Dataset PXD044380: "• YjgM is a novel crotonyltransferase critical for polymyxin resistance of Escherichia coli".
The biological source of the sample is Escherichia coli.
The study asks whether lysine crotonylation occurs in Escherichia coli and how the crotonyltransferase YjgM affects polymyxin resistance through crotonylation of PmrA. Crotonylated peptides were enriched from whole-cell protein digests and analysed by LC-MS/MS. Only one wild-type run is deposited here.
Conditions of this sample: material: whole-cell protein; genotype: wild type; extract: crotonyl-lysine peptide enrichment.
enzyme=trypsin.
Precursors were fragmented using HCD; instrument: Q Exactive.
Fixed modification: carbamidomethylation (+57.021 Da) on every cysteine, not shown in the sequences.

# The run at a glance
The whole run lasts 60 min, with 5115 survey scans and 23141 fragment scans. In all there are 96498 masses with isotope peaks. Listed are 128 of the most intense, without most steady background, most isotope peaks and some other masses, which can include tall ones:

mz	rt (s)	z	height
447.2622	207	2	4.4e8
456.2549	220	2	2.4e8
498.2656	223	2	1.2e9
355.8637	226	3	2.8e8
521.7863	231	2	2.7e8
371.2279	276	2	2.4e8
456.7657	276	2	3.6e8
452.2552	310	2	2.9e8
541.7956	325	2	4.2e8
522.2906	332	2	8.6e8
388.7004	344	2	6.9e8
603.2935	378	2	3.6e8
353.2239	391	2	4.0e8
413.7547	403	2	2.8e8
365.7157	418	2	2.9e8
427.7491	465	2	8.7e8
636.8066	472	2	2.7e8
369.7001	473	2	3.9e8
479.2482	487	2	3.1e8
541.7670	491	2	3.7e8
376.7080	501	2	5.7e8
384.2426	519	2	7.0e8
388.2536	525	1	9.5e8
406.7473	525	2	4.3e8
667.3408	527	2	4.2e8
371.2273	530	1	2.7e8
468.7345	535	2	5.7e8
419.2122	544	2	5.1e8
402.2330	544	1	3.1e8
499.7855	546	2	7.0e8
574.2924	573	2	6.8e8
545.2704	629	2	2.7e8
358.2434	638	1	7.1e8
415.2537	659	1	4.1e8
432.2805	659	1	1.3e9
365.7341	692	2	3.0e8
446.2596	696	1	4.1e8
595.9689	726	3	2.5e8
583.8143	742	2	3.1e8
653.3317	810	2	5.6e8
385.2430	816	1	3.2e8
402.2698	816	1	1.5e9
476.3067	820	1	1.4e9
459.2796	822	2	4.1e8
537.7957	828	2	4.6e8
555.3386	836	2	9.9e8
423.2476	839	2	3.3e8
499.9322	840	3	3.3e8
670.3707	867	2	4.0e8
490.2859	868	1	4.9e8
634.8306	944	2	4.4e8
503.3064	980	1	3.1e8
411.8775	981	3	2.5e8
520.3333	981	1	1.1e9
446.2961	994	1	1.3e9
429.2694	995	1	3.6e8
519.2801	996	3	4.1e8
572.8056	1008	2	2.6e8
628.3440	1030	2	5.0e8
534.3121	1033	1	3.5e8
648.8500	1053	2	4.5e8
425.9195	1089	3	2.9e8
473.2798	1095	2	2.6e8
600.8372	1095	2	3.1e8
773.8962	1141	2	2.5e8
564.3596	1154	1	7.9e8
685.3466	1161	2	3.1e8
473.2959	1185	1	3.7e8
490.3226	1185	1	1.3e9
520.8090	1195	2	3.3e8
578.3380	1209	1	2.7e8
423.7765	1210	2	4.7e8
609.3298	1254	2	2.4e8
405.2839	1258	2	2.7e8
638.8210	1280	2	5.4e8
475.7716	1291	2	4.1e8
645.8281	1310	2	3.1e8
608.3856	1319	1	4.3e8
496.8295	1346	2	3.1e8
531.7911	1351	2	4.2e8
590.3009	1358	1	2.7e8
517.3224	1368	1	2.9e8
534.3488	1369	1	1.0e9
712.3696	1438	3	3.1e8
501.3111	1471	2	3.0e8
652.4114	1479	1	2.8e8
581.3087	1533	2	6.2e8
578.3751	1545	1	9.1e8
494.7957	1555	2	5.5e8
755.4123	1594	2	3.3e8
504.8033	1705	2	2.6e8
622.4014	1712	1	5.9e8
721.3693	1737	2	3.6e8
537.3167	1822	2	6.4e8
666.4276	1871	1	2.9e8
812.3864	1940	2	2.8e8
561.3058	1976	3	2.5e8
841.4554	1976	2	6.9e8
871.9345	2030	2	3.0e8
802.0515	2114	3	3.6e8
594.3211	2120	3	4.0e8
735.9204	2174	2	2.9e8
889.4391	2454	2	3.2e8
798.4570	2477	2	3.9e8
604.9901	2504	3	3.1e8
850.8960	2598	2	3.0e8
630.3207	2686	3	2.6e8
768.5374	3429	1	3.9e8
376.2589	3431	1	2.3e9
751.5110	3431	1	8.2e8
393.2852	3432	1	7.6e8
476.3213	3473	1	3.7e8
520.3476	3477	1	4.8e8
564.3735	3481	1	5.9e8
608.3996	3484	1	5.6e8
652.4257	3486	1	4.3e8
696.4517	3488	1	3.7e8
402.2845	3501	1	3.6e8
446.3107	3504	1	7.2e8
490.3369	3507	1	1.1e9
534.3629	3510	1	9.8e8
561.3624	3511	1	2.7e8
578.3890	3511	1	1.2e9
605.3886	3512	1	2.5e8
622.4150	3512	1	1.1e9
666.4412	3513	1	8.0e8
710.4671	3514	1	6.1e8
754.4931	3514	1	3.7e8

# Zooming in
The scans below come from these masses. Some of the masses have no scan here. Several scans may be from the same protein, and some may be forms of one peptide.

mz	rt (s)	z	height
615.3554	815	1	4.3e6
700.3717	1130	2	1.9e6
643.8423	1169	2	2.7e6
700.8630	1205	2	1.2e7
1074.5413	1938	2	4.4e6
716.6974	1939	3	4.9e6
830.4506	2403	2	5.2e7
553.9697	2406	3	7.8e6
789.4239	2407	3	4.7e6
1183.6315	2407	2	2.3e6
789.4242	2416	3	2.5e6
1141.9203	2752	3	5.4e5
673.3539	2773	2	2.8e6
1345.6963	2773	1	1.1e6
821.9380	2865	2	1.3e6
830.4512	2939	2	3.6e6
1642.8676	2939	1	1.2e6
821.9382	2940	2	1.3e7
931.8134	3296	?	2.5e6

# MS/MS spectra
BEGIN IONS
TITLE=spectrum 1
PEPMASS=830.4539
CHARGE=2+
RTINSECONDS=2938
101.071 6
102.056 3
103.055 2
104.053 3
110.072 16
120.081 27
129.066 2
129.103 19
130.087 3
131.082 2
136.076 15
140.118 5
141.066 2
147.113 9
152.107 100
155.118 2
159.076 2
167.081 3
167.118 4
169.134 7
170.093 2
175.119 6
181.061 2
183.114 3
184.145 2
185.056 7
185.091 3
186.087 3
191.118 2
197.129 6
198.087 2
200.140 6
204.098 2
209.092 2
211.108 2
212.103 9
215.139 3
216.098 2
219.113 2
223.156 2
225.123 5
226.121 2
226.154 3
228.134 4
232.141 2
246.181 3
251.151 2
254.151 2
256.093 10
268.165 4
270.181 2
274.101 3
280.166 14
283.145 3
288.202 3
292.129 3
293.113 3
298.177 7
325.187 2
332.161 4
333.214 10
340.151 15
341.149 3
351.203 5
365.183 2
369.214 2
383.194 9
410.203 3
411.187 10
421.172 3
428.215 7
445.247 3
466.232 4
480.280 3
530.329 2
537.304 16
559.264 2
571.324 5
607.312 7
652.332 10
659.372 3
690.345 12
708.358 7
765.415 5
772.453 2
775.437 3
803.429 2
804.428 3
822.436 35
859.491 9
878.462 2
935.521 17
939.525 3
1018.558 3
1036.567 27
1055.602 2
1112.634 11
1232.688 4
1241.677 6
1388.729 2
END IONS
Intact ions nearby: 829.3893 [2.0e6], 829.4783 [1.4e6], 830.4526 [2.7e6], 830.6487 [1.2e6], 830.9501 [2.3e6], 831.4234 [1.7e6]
Explained peaks:
y1 +K	147.113
y2 +V	246.181
y3 +S	333.214
y4 +F	480.280
y5 +G	537.304
y6 +D	652.332
y7 +L	765.415
y8 +G	822.436
y9 +L	935.521
y10 +T	1036.567
y11 +K[+68.0262]	1232.688
b4	428.215
y1-H2O	129.103
y1-NH3	130.087
y8-H2O	804.428
y10-H2O	1018.558
b2-NH3	225.123
b3-NH3	340.151
b4-H2O	410.203
b4-NH3	411.187
b5-NH3	607.312
b6-NH3	708.358
b8-NH3	878.462
a1	101.071
GFS internal	292.129
AK[+68.0262]T-H2O internal	351.203
AK[+68.0262]T internal	369.214
DAK[+68.0262] internal	383.194
immonium F	120.081
Rank 1: QIDAK[+68.0262]TLGLDGFSVK (confident, 99%)
Source protein: Flagellin (fliC, P04949)

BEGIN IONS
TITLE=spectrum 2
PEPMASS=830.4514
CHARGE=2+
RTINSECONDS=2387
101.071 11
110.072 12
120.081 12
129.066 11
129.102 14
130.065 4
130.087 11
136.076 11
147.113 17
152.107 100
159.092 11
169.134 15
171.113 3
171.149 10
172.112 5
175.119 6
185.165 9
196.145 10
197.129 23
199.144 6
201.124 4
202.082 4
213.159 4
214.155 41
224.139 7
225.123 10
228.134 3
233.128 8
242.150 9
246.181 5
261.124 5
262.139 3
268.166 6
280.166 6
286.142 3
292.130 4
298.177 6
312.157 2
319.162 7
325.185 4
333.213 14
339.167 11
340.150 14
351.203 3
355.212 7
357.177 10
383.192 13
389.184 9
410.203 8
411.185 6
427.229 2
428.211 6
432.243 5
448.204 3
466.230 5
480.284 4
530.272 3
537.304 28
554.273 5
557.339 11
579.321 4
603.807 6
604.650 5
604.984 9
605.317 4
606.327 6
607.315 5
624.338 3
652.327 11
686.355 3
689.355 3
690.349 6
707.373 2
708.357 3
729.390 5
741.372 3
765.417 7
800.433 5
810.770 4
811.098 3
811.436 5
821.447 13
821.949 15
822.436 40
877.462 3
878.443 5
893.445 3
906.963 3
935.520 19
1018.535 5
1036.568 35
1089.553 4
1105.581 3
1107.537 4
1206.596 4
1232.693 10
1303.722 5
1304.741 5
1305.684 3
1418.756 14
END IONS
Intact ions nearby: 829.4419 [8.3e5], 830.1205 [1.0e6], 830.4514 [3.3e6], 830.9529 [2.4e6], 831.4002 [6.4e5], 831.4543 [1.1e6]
The same precursor as scan 1, but 9 min earlier. Shared peaks include scan 1's y4, y5, y6, y7, y8, y9, y10 and y11.
Explained peaks:
y1 +K	147.113
y2 +V	246.181
y3 +S	333.213
y4 +F	480.284
y5 +G	537.304
y6 +D	652.327
y7 +L	765.417
y8 +G	822.436
y9 +L	935.520
y10 +T	1036.568
y11 +K[+68.0262]	1232.693
y12 +A	1303.722
y13 +D	1418.756
b2 +QI	242.150
b3 +D	357.177
b4 +A	428.211
b5 +K[+68.0262]	624.338
y1-H2O	129.102
y1-NH3	130.087
b2-H2O	224.139
b2-NH3	225.123
b3-H2O	339.167
b3-NH3	340.150
b4-H2O	410.203
b4-NH3	411.185
b5-H2O	606.327
b5-NH3	607.315
b6-H2O	707.373
b6-NH3	708.357
b10-H2O	1105.581
a1	101.071
a2	214.155
p-H2O++	821.447
LG internal	171.113
AK[+68.0262] internal	268.166
K[+68.0262]T-H2O internal	280.166
GLD internal	286.142
GFS internal	292.130
K[+68.0262]T internal	298.177
DAK[+68.0262] internal	383.192
immonium F	120.081
p-H2O++ 13C	821.949
Rank 1: QIDAK[+68.0262]TLGLDGFSVK (confident, 99%)
Source protein: Flagellin (fliC, P04949)

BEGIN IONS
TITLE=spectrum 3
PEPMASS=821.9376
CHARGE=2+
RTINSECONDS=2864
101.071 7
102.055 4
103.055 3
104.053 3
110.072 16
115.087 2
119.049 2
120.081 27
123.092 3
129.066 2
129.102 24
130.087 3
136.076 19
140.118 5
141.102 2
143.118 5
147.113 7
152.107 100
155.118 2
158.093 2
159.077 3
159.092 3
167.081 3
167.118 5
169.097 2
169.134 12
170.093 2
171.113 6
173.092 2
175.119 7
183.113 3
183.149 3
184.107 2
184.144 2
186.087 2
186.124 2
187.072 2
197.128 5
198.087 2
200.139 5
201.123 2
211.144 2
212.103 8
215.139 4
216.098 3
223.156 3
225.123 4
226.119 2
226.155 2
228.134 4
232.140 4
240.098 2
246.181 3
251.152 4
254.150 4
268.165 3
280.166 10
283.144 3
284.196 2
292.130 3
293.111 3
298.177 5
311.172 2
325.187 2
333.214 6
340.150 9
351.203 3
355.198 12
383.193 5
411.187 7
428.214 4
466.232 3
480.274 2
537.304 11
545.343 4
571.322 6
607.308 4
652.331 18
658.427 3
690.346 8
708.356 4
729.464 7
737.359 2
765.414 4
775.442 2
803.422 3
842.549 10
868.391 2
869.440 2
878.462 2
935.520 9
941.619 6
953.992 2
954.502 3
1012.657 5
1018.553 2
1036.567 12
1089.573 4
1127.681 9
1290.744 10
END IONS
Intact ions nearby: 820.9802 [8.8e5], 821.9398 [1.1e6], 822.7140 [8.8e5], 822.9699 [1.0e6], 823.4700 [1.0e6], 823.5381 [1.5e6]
Compared with scan 2, the neutral mass is about 17.03 Da lighter. Shared peaks include scan 2's y1, y2, y3, y5, y6, y7, y9 and y10. Moved by the same mass: scan 2's b2 to 225.123, b3 to 340.150, b4 to 411.187, b5 to 607.308.
Explained peaks:
y1 +K	147.113
y2 +V	246.181
y3 +S	333.214
y5 +GF	537.304
y6 +D	652.331
y7 +L	765.414
y9 +LG	935.520
y10 +T	1036.567
b2 +[-17.0265]-QI	225.123
b3 +D	340.150
b4 +A	411.187
b5 +K[+68.0262]	607.308
b6 +T	708.356
b8 +LG	878.462
y1-H2O	129.102
y1-NH3	130.087
y10-H2O	1018.553
b6-H2O	690.346
a2	197.128
a4	383.193
LGL internal	284.196
GFS internal	292.130
immonium Q	101.071
immonium F	120.081
Rank 1: [-17.0265]-QIDAK[+68.0262]TLGLDGFSVK (confident, 99%)
Source protein: Flagellin (fliC, P04949)

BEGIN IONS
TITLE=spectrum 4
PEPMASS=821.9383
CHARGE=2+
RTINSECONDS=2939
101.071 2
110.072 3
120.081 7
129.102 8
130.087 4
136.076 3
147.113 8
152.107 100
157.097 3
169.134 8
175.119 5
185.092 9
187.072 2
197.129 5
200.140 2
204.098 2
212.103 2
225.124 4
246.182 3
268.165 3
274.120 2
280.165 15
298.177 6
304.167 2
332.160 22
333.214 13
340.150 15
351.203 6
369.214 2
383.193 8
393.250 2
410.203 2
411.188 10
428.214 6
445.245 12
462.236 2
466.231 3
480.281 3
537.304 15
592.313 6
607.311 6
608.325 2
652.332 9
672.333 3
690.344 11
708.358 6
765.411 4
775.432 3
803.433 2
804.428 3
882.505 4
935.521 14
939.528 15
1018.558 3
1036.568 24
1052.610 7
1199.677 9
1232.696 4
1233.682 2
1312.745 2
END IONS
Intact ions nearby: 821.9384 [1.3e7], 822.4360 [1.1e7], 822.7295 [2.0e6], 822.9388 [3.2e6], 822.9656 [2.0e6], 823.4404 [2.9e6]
Same precursor as scan 3. Shared peaks include scan 3's y1, y2, y3, y5, y6, y7, y9 and y10.
Explained peaks:
y1 +K	147.113
y2 +V	246.182
y3 +S	333.214
y4 +F	480.281
y5 +G	537.304
y6 +D	652.332
y7 +L	765.411
y9 +LG	935.521
y10 +T	1036.568
y11 +K[+68.0262]	1232.696
b2 +[-17.0265]-QI	225.124
b3 +D	340.150
b4 +A	411.188
b5 +K[+68.0262]	607.311
b6 +T	708.358
y1-H2O	129.102
y1-NH3	130.087
y10-H2O	1018.558
b6-H2O	690.344
b7-H2O	803.433
a2	197.129
a4	383.193
AK[+68.0262]T-H2O internal	351.203
AK[+68.0262]T internal	369.214
immonium Q	101.071
immonium F	120.081
Rank 1: [-17.0265]-QIDAK[+68.0262]TLGLDGFSVK (confident, 99%)
Source protein: Flagellin (fliC, P04949)

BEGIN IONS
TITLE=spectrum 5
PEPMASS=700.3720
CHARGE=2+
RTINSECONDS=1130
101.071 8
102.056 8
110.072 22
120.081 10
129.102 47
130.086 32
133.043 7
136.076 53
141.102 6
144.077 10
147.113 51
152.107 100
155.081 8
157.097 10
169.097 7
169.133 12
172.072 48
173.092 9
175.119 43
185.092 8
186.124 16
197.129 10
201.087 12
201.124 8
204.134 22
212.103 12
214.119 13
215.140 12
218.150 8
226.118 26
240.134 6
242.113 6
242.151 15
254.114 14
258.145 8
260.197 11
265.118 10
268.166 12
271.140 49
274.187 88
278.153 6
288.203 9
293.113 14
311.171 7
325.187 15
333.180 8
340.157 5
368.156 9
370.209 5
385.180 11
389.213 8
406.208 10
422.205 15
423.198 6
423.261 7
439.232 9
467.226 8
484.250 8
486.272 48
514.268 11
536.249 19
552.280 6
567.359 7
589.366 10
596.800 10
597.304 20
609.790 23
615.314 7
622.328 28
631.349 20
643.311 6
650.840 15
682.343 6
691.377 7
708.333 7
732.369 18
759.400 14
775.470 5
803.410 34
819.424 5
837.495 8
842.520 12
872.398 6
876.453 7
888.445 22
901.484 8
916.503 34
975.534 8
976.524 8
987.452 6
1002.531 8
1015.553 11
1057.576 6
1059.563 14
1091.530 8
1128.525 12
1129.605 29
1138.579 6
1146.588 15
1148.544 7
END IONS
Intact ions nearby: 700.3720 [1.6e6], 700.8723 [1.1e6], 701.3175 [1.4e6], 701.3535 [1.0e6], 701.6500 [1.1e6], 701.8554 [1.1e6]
Explained peaks:
y1 +K	147.113
y2 +M	278.153
y4 +GS	422.205
y5 +N	536.249
y6 +K[+68.0262]	732.369
y7 +A	803.410
y8 +L	916.503
y9 +V	1015.553
y10 +N	1129.605
b2 +NG	172.072
b3 +V	271.140
b4 +N	385.180
b5 +V	484.250
y1-H2O	129.102
y1-NH3	130.086
b3-NH3	254.114
b4-NH3	368.156
b5-NH3	467.226
a2	144.077
p-H2O++	691.377
GVNV internal	370.209
AK[+68.0262]NG internal	439.232
Rank 1: NGVNVLAK[+68.0262]NGSMK (probable, 90%)
Source protein: Flagellin (fliC, P04949)

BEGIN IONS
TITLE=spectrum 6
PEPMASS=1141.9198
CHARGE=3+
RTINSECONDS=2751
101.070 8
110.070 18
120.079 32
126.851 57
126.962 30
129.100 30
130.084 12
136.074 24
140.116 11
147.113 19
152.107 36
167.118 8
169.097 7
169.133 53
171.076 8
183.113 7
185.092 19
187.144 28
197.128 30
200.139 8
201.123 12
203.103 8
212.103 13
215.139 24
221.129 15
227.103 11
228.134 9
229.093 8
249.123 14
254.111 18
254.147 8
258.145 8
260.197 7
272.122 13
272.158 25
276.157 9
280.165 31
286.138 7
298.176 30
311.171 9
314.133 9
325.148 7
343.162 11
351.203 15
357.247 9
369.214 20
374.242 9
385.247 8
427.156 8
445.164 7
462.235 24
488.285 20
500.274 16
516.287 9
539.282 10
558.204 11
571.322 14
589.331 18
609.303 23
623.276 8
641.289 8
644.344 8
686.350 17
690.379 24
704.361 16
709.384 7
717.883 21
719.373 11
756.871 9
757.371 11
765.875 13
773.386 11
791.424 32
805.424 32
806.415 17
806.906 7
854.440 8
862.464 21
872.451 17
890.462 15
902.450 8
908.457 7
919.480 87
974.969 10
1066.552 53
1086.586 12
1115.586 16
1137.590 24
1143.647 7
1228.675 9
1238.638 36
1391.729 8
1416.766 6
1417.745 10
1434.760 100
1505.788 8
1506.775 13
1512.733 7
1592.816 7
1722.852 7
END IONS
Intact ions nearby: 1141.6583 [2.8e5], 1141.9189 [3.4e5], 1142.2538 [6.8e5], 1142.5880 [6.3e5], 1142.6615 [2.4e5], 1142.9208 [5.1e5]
Explained peaks:
y1 +K	147.113
y2 +I	260.197
y3 +N	374.242
y4 +N	488.285
y5 +T	589.331
y6 +T	690.379
y7 +T	791.424
y8 +A	862.464
y9 +G	919.480
y10 +F	1066.552
y11 +A	1137.590
y12 +T	1238.638
y14 +PV	1434.760
y14++	717.883
y15 +A	1505.788
y16 +S	1592.816
b2 +TL	215.139
b3 +G	272.158
b4 +L	385.247
b5 +D	500.274
b7 +GF	704.361
b9 +SV	890.462
b10 +K[+68.0262]	1086.586
b14++	765.875
y1-NH3	130.084
y5-H2O	571.322
y9-NH3	902.450
y14-NH3	1417.745
b2-H2O	197.128
b3-H2O	254.147
b6-H2O	539.282
b7-H2O	686.350
b8-H2O	773.386
b9-H2O	872.451
b14-H2O	1512.733
b14-H2O++	756.871
a2	187.144
a4	357.247
AP internal	169.097
TV-H2O internal	183.113
TT-H2O internal	185.092
NI-CO internal	200.139
TV internal	201.123
TT internal	203.103
NI internal	228.134
NN internal	229.093
PVT-H2O internal	280.165
GLD internal	286.138
PVT internal	298.176
K[+68.0262]N internal	311.171
GLDG internal	343.162
APVT internal	369.214
immonium F	120.079
b14-H2O++ 13C	757.371
Rank 1: TLGLDGFSVK[+68.0262]NNDTVTTSAPVTAFGATTTNNIK (confident, 99%)
Source protein: Flagellin (fliC, P04949)

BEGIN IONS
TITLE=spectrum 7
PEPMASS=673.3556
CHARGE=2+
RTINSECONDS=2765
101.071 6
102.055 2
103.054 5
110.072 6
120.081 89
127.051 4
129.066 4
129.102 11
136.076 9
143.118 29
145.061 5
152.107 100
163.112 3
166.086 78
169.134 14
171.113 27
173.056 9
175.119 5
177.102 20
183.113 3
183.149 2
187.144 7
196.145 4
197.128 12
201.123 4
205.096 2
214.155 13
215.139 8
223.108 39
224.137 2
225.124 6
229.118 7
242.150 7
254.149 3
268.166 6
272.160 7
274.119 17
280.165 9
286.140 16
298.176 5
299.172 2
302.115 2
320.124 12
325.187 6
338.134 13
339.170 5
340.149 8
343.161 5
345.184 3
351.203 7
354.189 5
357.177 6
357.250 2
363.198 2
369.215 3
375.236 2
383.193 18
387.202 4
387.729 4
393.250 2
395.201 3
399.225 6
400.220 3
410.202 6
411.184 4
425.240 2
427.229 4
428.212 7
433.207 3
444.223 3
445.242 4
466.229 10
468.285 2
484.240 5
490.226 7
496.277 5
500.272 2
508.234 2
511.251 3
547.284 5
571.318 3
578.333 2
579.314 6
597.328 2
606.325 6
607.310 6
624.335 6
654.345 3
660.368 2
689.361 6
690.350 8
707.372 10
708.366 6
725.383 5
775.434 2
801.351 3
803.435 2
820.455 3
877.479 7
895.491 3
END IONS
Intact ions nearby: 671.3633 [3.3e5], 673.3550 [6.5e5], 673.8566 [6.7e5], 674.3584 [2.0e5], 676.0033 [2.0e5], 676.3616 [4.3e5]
Against scan 2, the neutral mass is about 314.19 Da lighter. Recurring here: scan 2's b2, b3, b4 and b5. Shifted by that mass: that scan's y4 to 166.086 (y1 here), y5 to 223.108 (y2 here), y6 to 338.134 (y3 here).
Explained peaks:
y1 +F	166.086
y2 +G	223.108
y3 +D	338.134
b2 +QI	242.150
b3 +D	357.177
b4 +A	428.212
b5 +K[+68.0262]	624.335
b6 +T	725.383
b6++	363.198
b8 +LG	895.491
y2-H2O	205.096
y3-H2O	320.124
y4-H2O	433.207
y5-H2O	490.226
b2-H2O	224.137
b2-NH3	225.124
b3-H2O	339.170
b3-NH3	340.149
b4-H2O	410.202
b4-NH3	411.184
b5-H2O	606.325
b5-NH3	607.310
b6-H2O	707.372
b6-H2O++	354.189
b7-H2O	820.455
b8-H2O	877.479
b9-NH3++	496.277
a1	101.071
a2	214.155
a4	400.220
LG-CO internal	143.118
DG-CO internal	145.061
LG internal	171.113
DG internal	173.056
TL-CO internal	187.144
TL-H2O internal	197.128
ID-CO internal	201.123
TL internal	215.139
ID internal	229.118
TLG-H2O internal	254.149
AK[+68.0262] internal	268.166
TLG internal	272.160
K[+68.0262]T-H2O internal	280.165
GLD internal	286.140
K[+68.0262]T internal	298.176
GLDG internal	343.161
AK[+68.0262]T-H2O internal	351.203
AK[+68.0262]T internal	369.215
DAK[+68.0262] internal	383.193
LGLD internal	399.225
K[+68.0262]TLG internal	468.285
DAK[+68.0262]T internal	484.240
immonium F	120.081
Rank 1: QIDAK[+68.0262]TLGLDGF (probable, 90%)
Source protein: Flagellin (fliC, P04949)

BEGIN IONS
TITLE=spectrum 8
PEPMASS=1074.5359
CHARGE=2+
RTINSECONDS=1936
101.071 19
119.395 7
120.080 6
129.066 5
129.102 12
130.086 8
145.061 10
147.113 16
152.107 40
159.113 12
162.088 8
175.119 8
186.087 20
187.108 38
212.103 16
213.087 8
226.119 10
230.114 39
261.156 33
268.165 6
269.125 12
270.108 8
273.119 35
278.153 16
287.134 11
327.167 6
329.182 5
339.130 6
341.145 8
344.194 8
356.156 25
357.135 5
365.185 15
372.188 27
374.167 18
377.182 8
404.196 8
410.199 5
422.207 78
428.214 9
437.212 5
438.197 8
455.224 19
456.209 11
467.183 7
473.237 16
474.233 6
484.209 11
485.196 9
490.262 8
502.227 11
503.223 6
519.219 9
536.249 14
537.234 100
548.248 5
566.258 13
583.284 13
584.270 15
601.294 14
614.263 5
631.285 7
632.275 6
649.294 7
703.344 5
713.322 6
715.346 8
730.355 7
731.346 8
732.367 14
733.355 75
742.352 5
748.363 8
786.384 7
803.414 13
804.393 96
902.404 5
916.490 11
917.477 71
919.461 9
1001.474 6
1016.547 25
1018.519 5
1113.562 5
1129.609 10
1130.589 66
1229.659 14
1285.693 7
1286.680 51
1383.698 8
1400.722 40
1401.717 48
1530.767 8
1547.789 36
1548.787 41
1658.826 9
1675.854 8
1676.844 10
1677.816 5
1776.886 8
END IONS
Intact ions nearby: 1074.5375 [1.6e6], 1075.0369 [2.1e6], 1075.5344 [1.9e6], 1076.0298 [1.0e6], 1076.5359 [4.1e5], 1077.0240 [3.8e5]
Explained peaks:
y1 +K	147.113
y2 +M	278.153
y3 +S	365.185
y4 +G	422.207
y5 +D	537.234
y6 +K[+68.0262]	733.355
y7 +A	804.393
y8 +L	917.477
y9 +V	1016.547
y10 +N	1130.589
y11 +V	1229.659
y12 +G	1286.680
y13 +N	1400.722
y14 +F	1547.789
y15 +Q	1675.854
y16 +T	1776.886
b2 +VS	187.108
b4 +GQ	372.188
b5 +T	473.237
b6 +Q	601.294
b7 +F	748.363
y1-H2O	129.102
y1-NH3	130.086
y4-H2O	404.196
y5-H2O	519.219
y6-H2O	715.346
y7-H2O	786.384
y10-NH3	1113.562
y13-NH3	1383.698
y14-NH3	1530.767
y15-NH3	1658.826
b3-H2O	226.119
b5-H2O	455.224
b5-NH3	456.209
b6-H2O	583.284
b6-NH3	584.270
b7-H2O	730.355
b9-NH3	902.404
a2	159.113
a4	344.194
SG internal	145.061
GQ internal	186.087
QT-H2O internal	212.103
QT internal	230.114
AK[+68.0262] internal	268.165
GQT-H2O internal	269.125
SGQ internal	273.119
GQT internal	287.134
SGQT internal	374.167
TQF internal	377.182
immonium Q	101.071
immonium F	120.080
y13 13C	1401.717
y14 13C	1548.787
y15 13C	1676.844
Rank 1: VSGQTQFNGVNVLAK[+68.0262]DGSMK (probable, 90%)
Source protein: Flagellin (fliC, P04949) (or a close relative)

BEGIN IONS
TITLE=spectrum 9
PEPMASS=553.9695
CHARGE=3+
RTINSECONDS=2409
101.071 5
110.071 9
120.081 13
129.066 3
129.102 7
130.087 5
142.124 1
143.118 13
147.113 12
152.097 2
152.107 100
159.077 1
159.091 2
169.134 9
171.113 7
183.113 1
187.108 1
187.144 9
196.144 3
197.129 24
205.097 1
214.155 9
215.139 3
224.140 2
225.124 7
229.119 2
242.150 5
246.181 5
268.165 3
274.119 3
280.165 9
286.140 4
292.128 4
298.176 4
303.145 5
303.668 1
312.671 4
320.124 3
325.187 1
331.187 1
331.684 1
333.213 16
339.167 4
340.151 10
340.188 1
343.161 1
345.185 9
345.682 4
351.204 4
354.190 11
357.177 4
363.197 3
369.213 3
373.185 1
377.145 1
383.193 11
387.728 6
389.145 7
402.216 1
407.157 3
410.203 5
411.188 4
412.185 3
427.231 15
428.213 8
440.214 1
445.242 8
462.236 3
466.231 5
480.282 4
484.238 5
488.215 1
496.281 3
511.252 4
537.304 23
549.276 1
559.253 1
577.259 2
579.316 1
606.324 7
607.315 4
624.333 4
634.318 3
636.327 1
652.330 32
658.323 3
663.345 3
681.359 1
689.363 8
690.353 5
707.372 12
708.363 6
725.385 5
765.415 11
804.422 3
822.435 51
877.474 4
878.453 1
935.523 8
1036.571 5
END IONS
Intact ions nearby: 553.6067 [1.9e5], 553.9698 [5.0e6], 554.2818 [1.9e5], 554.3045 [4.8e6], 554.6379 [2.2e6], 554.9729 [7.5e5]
The same neutral mass as scan 2, in a different charge state and at about the same time. Shared peaks include that scan's y3, y4, y5, y6, y7, y8, y9 and y10.
Explained peaks:
y1 +K	147.113
y2 +V	246.181
y3 +S	333.213
y4 +F	480.282
y5 +G	537.304
y6 +D	652.330
y7 +L	765.415
y8 +G	822.435
y9 +L	935.523
y10 +T	1036.571
b2 +QI	242.150
b3 +D	357.177
b4 +A	428.213
b5 +K[+68.0262]	624.333
b5++	312.671
b6 +T	725.385
b6++	363.197
y1-H2O	129.102
y1-NH3	130.087
y6-H2O	634.318
y8-H2O	804.422
b2-H2O	224.140
b2-NH3	225.124
b3-H2O	339.167
b3-NH3	340.151
b4-H2O	410.203
b4-NH3	411.188
b5-H2O	606.324
b5-H2O++	303.668
b6-H2O	707.372
b6-NH3	708.363
b6-H2O++	354.190
b8-H2O	877.474
b9-NH3++	496.281
a1	101.071
a2	214.155
LG-CO internal	143.118
LG internal	171.113
SV internal	187.108
TL-CO internal	187.144
TL-H2O internal	197.129
GF internal	205.097
TL internal	215.139
ID internal	229.119
AK[+68.0262] internal	268.165
GFS-H2O internal	274.119
K[+68.0262]T-H2O internal	280.165
GLD internal	286.140
GFS internal	292.128
K[+68.0262]T internal	298.176
DGF internal	320.124
GLDG internal	343.161
AK[+68.0262]T-H2O internal	351.204
AK[+68.0262]T internal	369.213
DAK[+68.0262] internal	383.193
DGFS internal	407.157
DAK[+68.0262]T internal	484.238
immonium F	120.081
Rank 1: QIDAK[+68.0262]TLGLDGFSVK (confident, 99%)
Source protein: Flagellin (fliC, P04949)

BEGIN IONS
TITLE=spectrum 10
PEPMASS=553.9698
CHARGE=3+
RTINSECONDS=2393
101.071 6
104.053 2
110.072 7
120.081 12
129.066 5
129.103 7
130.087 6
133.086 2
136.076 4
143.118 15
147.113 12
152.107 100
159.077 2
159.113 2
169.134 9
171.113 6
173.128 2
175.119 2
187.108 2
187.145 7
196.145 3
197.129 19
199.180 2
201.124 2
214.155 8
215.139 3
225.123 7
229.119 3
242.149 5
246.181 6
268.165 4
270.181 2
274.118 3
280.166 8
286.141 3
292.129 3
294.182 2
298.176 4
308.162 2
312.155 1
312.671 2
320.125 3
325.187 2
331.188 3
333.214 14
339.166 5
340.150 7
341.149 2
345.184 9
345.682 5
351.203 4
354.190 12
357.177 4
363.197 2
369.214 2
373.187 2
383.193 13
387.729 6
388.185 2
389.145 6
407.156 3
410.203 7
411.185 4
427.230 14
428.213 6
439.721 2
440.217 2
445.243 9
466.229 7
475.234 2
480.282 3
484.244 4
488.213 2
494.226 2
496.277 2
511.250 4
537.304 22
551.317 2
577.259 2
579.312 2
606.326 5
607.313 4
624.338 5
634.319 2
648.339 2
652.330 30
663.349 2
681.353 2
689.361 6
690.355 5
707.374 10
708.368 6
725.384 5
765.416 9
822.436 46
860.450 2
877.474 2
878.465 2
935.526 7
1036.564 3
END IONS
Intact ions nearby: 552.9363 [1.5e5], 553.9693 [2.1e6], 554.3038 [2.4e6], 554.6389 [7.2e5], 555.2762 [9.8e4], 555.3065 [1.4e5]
Same neutral mass as scan 2, in a different charge state and at about the same time. Recurring here: scan 2's y3, y4, y5, y6, y7, y8, y9 and y10.
Explained peaks:
y1 +K	147.113
y2 +V	246.181
y3 +S	333.214
y4 +F	480.282
y5 +G	537.304
y6 +D	652.330
y7 +L	765.416
y8 +G	822.436
y9 +L	935.526
y10 +T	1036.564
b2 +QI	242.149
b3 +D	357.177
b4 +A	428.213
b5 +K[+68.0262]	624.338
b5++	312.671
b6 +T	725.384
b6++	363.197
y1-H2O	129.103
y1-NH3	130.087
y6-H2O	634.319
b2-NH3	225.123
b3-H2O	339.166
b3-NH3	340.150
b4-H2O	410.203
b4-NH3	411.185
b5-H2O	606.326
b5-NH3	607.313
b6-H2O	707.374
b6-H2O++	354.190
b8-H2O	877.474
b8-NH3	878.465
b9-NH3++	496.277
a1	101.071
a2	214.155
LG-CO internal	143.118
SV-CO internal	159.113
LG internal	171.113
SV internal	187.108
TL-CO internal	187.145
TL-H2O internal	197.129
ID-CO internal	201.124
TL internal	215.139
ID internal	229.119
AK[+68.0262] internal	268.165
K[+68.0262]T-CO internal	270.181
GFS-H2O internal	274.118
K[+68.0262]T-H2O internal	280.166
GLD internal	286.141
GFS internal	292.129
K[+68.0262]T internal	298.176
DGF internal	320.125
AK[+68.0262]T-H2O internal	351.203
AK[+68.0262]T internal	369.214
DAK[+68.0262] internal	383.193
DGFS internal	407.156
DAK[+68.0262]T internal	484.244
immonium F	120.081
Rank 1: QIDAK[+68.0262]TLGLDGFSVK (confident, 99%)
Source protein: Flagellin (fliC, P04949)

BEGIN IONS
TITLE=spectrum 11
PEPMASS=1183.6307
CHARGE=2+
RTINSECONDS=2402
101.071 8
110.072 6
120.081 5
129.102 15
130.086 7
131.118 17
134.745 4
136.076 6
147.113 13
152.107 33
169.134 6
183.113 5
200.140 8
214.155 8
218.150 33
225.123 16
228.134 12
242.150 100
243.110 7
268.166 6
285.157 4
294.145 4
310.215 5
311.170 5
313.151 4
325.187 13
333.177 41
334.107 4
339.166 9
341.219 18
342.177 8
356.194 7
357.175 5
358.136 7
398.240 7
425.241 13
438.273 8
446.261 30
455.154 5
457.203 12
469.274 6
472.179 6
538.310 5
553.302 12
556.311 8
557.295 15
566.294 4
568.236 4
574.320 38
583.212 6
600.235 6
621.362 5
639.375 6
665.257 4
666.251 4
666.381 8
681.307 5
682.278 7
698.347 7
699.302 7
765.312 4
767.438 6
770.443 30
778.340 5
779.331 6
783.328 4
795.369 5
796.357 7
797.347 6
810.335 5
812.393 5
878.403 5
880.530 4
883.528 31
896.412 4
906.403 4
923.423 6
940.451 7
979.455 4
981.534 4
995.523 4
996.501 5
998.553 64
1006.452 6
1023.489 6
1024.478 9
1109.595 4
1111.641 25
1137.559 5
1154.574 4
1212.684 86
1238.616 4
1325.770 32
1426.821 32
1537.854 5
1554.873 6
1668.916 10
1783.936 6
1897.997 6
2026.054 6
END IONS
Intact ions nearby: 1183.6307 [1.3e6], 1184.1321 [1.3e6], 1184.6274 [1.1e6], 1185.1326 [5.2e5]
Explained peaks:
y1 +K	147.113
y2 +A	218.150
y3 +D	333.177
y4 +I	446.261
y5 +Q	574.320
y6 +K[+68.0262]	770.443
y7 +L	883.528
y8 +D	998.553
y9 +I	1111.641
y10 +T	1212.684
y11 +I	1325.770
y12 +T	1426.821
y13 +Q	1554.873
y14 +N	1668.916
y15 +D	1783.936
y16 +N	1897.997
y18 +GA	2026.054
b2 +IQ	242.150
b3 +V	341.219
b4 +G	398.240
b5 +A	469.274
b7 +ND	698.347
b8 +N	812.393
b9 +Q	940.451
b11 +TI	1154.574
y1-H2O	129.102
y1-NH3	130.086
y2-H2O	200.140
y5-H2O	556.311
y5-NH3	557.295
y8-NH3	981.534
y13-NH3	1537.854
b2-NH3	225.123
b6-NH3	566.294
b8-NH3	795.369
b9-NH3	923.423
b10-H2O	1023.489
b10-NH3	1024.478
b11-NH3	1137.559
a2	214.155
QV internal	228.134
NQ internal	243.110
QVG internal	285.157
LK[+68.0262] internal	310.215
K[+68.0262]Q internal	325.187
VGAN internal	342.177
QVGA internal	356.194
QID internal	357.175
DNQ internal	358.136
DLK[+68.0262] internal	425.241
LK[+68.0262]Q internal	438.273
NDNQ internal	472.179
DLK[+68.0262]Q internal	553.302
immonium Q	101.071
Rank 1: IQVGANDNQTITIDLK[+68.0262]QIDAK (confident, 99%)
Source protein: Flagellin (fliC, P04949)

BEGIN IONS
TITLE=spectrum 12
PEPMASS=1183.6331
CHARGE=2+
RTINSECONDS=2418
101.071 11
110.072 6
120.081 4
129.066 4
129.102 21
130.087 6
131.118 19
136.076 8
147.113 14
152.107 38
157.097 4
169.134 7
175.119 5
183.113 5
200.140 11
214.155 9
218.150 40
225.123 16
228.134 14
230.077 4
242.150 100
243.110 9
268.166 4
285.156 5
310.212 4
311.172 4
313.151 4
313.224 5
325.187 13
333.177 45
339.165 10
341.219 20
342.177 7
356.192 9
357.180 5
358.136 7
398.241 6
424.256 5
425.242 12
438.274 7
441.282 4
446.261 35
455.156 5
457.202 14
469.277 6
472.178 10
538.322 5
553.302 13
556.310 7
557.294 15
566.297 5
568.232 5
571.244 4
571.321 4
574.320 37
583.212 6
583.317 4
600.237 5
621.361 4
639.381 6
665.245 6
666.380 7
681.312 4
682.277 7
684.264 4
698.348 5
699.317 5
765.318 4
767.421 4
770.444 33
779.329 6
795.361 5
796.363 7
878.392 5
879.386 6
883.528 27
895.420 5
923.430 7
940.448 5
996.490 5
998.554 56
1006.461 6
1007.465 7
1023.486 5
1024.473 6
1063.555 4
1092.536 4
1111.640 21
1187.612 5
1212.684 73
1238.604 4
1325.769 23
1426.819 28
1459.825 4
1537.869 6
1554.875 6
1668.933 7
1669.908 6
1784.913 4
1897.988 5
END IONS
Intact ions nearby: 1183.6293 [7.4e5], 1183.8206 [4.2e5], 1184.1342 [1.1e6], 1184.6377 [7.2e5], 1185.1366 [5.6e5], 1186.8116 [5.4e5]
Same precursor as scan 11 and at about the same time. Recurring here: scan 11's y8, y9, y10, y11, y12, y13, y14 and y16.
Explained peaks:
y1 +K	147.113
y2 +A	218.150
y3 +D	333.177
y4 +I	446.261
y5 +Q	574.320
y6 +K[+68.0262]	770.444
y7 +L	883.528
y8 +D	998.554
y9 +I	1111.640
y10 +T	1212.684
y11 +I	1325.769
y12 +T	1426.819
y13 +Q	1554.875
y14 +N	1668.933
y16 +ND	1897.988
b2 +IQ	242.150
b3 +V	341.219
b4 +G	398.241
b5 +A	469.277
b6 +N	583.317
b7 +D	698.348
b9 +NQ	940.448
y1-H2O	129.102
y1-NH3	130.087
y2-H2O	200.140
y5-H2O	556.310
y5-NH3	557.294
b2-NH3	225.123
b6-NH3	566.297
b8-NH3	795.361
b9-NH3	923.430
b10-H2O	1023.486
b10-NH3	1024.473
b12-NH3	1238.604
a2	214.155
a3	313.224
a5	441.282
GA internal	129.066
VG internal	157.097
QV internal	228.134
ND internal	230.077
NQ internal	243.110
QVG internal	285.156
LK[+68.0262] internal	310.212
K[+68.0262]Q internal	325.187
VGAN internal	342.177
QVGA internal	356.192
QID internal	357.180
DNQ internal	358.136
DLK[+68.0262] internal	425.242
LK[+68.0262]Q internal	438.274
NDNQ internal	472.178
IDLK[+68.0262] internal	538.322
DLK[+68.0262]Q internal	553.302
immonium Q	101.071
Rank 1: IQVGANDNQTITIDLK[+68.0262]QIDAK (confident, 99%)
Source protein: Flagellin (fliC, P04949)

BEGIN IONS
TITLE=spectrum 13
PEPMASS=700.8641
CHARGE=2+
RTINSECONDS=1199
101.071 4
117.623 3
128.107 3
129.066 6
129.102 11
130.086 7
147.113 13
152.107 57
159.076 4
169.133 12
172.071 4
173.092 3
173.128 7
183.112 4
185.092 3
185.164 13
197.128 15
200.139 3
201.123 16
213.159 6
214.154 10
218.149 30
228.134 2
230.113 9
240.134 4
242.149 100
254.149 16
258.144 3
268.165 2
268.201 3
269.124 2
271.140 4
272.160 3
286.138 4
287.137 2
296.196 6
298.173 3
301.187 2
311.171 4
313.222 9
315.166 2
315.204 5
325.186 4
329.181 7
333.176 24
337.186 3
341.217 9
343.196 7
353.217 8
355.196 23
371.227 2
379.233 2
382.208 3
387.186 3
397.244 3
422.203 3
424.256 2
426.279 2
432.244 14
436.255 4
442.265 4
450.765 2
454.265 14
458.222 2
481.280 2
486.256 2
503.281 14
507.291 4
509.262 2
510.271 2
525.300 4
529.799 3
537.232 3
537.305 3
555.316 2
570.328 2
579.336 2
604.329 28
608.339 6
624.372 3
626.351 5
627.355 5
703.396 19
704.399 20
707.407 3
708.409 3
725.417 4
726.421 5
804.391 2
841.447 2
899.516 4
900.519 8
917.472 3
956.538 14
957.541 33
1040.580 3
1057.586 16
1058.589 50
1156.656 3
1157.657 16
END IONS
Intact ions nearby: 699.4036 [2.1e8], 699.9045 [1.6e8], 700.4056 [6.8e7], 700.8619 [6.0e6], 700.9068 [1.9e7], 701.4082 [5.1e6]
Explained peaks:
y1 +K	147.113
y4 +GSM	422.203
y5 +D	537.232
y7 +AK[+68.0262]	804.391
y8 +L	917.472
b2 +NG	172.071
b3 +V	271.140
y1-H2O	129.102
y1-NH3	130.086
Rank 1: NGVNVLAK[+68.0262]DGSMK (possible, 40%); else other (possible, 60%)
Source protein: Flagellin (fliC, P04949) (or a close relative), if the peptide is right

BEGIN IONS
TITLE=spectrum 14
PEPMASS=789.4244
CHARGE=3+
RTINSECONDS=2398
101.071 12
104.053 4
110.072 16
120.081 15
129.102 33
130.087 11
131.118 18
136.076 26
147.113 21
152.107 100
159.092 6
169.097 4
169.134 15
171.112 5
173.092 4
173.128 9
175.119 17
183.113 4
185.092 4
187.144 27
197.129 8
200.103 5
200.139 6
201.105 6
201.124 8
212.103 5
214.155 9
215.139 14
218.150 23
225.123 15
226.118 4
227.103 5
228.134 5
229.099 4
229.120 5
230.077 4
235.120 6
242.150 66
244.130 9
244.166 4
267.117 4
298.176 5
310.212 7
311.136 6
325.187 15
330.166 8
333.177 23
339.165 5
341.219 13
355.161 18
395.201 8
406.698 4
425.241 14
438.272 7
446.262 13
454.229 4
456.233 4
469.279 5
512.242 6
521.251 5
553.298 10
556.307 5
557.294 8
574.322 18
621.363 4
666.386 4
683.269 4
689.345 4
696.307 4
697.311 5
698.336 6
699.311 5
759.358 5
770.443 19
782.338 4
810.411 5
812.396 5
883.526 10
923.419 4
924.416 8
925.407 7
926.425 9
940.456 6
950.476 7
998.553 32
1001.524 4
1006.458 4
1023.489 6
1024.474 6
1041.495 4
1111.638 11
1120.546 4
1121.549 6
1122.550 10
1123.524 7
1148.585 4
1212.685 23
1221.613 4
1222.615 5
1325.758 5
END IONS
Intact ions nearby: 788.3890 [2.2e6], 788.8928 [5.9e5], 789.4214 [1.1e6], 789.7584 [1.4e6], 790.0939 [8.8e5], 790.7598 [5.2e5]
The same neutral mass as scan 12, at another charge and at about the same time. Recurring here: that scan's y4, y5, y6, y7, y8, y9, y10 and y11.
Explained peaks:
y1 +K	147.113
y2 +A	218.150
y3 +D	333.177
y4 +I	446.262
y5 +Q	574.322
y6 +K[+68.0262]	770.443
y7 +L	883.526
y8 +D	998.553
y9 +I	1111.638
y10 +T	1212.685
y11 +I	1325.758
b2 +IQ	242.150
b3 +V	341.219
b5 +GA	469.279
b8 +NDN	812.396
b9 +Q	940.456
b10 +T	1041.495
y1-H2O	129.102
y1-NH3	130.087
y2-H2O	200.139
y2-NH3	201.124
y5-H2O	556.307
y5-NH3	557.294
b2-NH3	225.123
b9-NH3	923.419
b10-H2O	1023.489
b10-NH3	1024.474
a2	214.155
VGA internal	228.134
TID internal	330.166
DLK[+68.0262] internal	425.241
LK[+68.0262]Q internal	438.272
DLK[+68.0262]Q internal	553.298
immonium Q	101.071
Rank 1: IQVGANDNQTITIDLK[+68.0262]QIDAK (confident, 99%)
Source protein: Flagellin (fliC, P04949)

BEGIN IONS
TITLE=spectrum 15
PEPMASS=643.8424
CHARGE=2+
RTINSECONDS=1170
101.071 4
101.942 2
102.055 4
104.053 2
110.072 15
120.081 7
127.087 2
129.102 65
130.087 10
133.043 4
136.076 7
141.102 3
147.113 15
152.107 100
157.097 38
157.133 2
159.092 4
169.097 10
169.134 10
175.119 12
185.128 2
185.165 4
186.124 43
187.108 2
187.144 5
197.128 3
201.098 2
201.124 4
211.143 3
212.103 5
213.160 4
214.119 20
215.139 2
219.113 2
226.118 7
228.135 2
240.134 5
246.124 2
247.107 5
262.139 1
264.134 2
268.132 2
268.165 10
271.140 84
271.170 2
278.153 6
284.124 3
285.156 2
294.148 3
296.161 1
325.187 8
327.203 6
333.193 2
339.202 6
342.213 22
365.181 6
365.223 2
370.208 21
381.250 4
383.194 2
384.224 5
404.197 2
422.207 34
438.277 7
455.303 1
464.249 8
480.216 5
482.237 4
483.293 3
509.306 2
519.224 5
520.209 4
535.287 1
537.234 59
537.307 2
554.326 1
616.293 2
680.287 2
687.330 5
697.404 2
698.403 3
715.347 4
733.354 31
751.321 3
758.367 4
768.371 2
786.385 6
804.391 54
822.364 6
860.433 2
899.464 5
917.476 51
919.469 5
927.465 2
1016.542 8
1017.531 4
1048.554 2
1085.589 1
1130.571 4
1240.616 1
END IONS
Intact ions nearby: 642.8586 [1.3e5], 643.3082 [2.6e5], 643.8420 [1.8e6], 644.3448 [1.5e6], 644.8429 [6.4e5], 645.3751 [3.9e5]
Against scan 8, this peptide measures about 861.39 Da lighter. Recurring here: that scan's y2, y3, y4, y5, y6, y7, y8 and y9.
Explained peaks:
y1 +K	147.113
y2 +M	278.153
y3 +S	365.181
y4 +G	422.207
y5 +D	537.234
y6 +K[+68.0262]	733.354
y7 +A	804.391
y8 +L	917.476
y9 +V	1016.542
b2 +GV	157.097
b3 +N	271.140
b4 +V	370.208
b5 +L	483.293
b6 +A	554.326
y1-NH3	130.087
y4-H2O	404.197
y5-H2O	519.224
y5-NH3	520.209
y6-H2O	715.347
y7-H2O	786.385
y8-H2O	899.464
b6-NH3	537.307
a2	129.102
a4	342.213
LA-CO internal	157.133
LA internal	185.128
VL-CO internal	185.165
VN-CO internal	186.124
VL internal	213.160
VN internal	214.119
AK[+68.0262] internal	268.165
NVL internal	327.203
LAK[+68.0262] internal	381.250
AK[+68.0262]D internal	383.194
immonium M	104.053
Rank 1: GVNVLAK[+68.0262]DGSMK (probable, 90%)
Source protein: Flagellin (fliC, P04949) (or a close relative)

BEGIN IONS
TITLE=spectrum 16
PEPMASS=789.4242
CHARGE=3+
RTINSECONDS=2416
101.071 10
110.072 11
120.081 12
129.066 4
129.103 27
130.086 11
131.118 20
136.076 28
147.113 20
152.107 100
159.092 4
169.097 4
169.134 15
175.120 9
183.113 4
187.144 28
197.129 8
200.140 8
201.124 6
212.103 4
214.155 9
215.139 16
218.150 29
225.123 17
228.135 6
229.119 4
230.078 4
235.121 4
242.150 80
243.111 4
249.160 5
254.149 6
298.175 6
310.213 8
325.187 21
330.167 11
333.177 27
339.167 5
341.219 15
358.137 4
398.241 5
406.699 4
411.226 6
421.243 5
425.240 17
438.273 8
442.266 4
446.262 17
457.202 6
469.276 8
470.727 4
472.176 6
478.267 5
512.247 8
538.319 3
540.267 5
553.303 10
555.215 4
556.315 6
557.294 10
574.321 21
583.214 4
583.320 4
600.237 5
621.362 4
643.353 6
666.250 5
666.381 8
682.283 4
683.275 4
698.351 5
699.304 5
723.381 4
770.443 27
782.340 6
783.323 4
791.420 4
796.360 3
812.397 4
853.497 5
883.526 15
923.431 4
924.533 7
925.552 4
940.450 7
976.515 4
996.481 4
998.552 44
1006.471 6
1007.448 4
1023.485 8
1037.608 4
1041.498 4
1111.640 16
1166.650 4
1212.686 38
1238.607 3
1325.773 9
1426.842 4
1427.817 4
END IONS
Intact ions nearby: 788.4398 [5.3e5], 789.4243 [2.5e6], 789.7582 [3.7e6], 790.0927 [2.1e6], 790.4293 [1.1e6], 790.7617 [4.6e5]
Same precursor as scan 14 and at about the same time. Shared peaks include that scan's y4, y5, y6, y7, y8, y9, y10 and y11.
Explained peaks:
y1 +K	147.113
y2 +A	218.150
y3 +D	333.177
y4 +I	446.262
y5 +Q	574.321
y6 +K[+68.0262]	770.443
y7 +L	883.526
y7++	442.266
y8 +D	998.552
y9 +I	1111.640
y10 +T	1212.686
y11 +I	1325.773
b2 +IQ	242.150
b3 +V	341.219
b4 +G	398.241
b5 +A	469.276
b6 +N	583.320
b7 +D	698.351
b8 +N	812.397
b9 +Q	940.450
b10 +T	1041.498
y1-H2O	129.103
y1-NH3	130.086
y2-H2O	200.140
y2-NH3	201.124
y5-NH3	557.294
b2-NH3	225.123
b9-NH3	923.431
b10-H2O	1023.485
b12-NH3	1238.607
a2	214.155
GA internal	129.066
TI-CO internal	187.144
TI-H2O internal	197.129
TI internal	215.139
QV internal	228.135
ID internal	229.119
ND internal	230.078
NQ internal	243.111
LK[+68.0262] internal	310.213
K[+68.0262]Q internal	325.187
TID internal	330.167
DNQ internal	358.137
DLK[+68.0262] internal	425.240
LK[+68.0262]Q internal	438.273
NDNQ internal	472.176
DLK[+68.0262]Q internal	553.303
immonium Q	101.071
Rank 1: IQVGANDNQTITIDLK[+68.0262]QIDAK (confident, 99%)
Source protein: Flagellin (fliC, P04949)

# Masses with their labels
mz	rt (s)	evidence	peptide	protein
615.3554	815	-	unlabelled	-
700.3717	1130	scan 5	NGVNVLAK[+68.0262]NGSMK	fliC
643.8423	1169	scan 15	GVNVLAK[+68.0262]DGSMK	fliC (or a close relative)
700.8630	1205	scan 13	NGVNVLAK[+68.0262]DGSMK (only a guess)	fliC (or a close relative), if the peptide is right
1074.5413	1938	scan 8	VSGQTQFNGVNVLAK[+68.0262]DGSMK	fliC (or a close relative)
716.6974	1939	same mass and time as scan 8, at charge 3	VSGQTQFNGVNVLAK[+68.0262]DGSMK	fliC (or a close relative)
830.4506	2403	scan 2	QIDAK[+68.0262]TLGLDGFSVK	fliC
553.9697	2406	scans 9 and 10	QIDAK[+68.0262]TLGLDGFSVK	fliC
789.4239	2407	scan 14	IQVGANDNQTITIDLK[+68.0262]QIDAK	fliC
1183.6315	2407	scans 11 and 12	IQVGANDNQTITIDLK[+68.0262]QIDAK	fliC
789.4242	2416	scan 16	IQVGANDNQTITIDLK[+68.0262]QIDAK	fliC
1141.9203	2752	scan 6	TLGLDGFSVK[+68.0262]NNDTVTTSAPVTAFGATTTNNIK	fliC
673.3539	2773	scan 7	QIDAK[+68.0262]TLGLDGF	fliC
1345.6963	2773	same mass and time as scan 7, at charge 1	QIDAK[+68.0262]TLGLDGF	fliC
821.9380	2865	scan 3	[-17.0265]-QIDAK[+68.0262]TLGLDGFSVK	fliC
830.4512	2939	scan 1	QIDAK[+68.0262]TLGLDGFSVK	fliC
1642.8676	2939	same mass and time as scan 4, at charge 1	[-17.0265]-QIDAK[+68.0262]TLGLDGFSVK	fliC
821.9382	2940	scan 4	[-17.0265]-QIDAK[+68.0262]TLGLDGFSVK	fliC
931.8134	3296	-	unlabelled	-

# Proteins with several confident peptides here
- Scans 1, 2, 3, 4, 5, 6, 7, 8, 9, 10, 11, 12, 14, 15 and 16: 7 peptides of Flagellin (fliC, P04949). These scans cover residues 126-199 of its 498 residues. 2 of the peptides could also come from a close relative. Scan 13 may belong here too.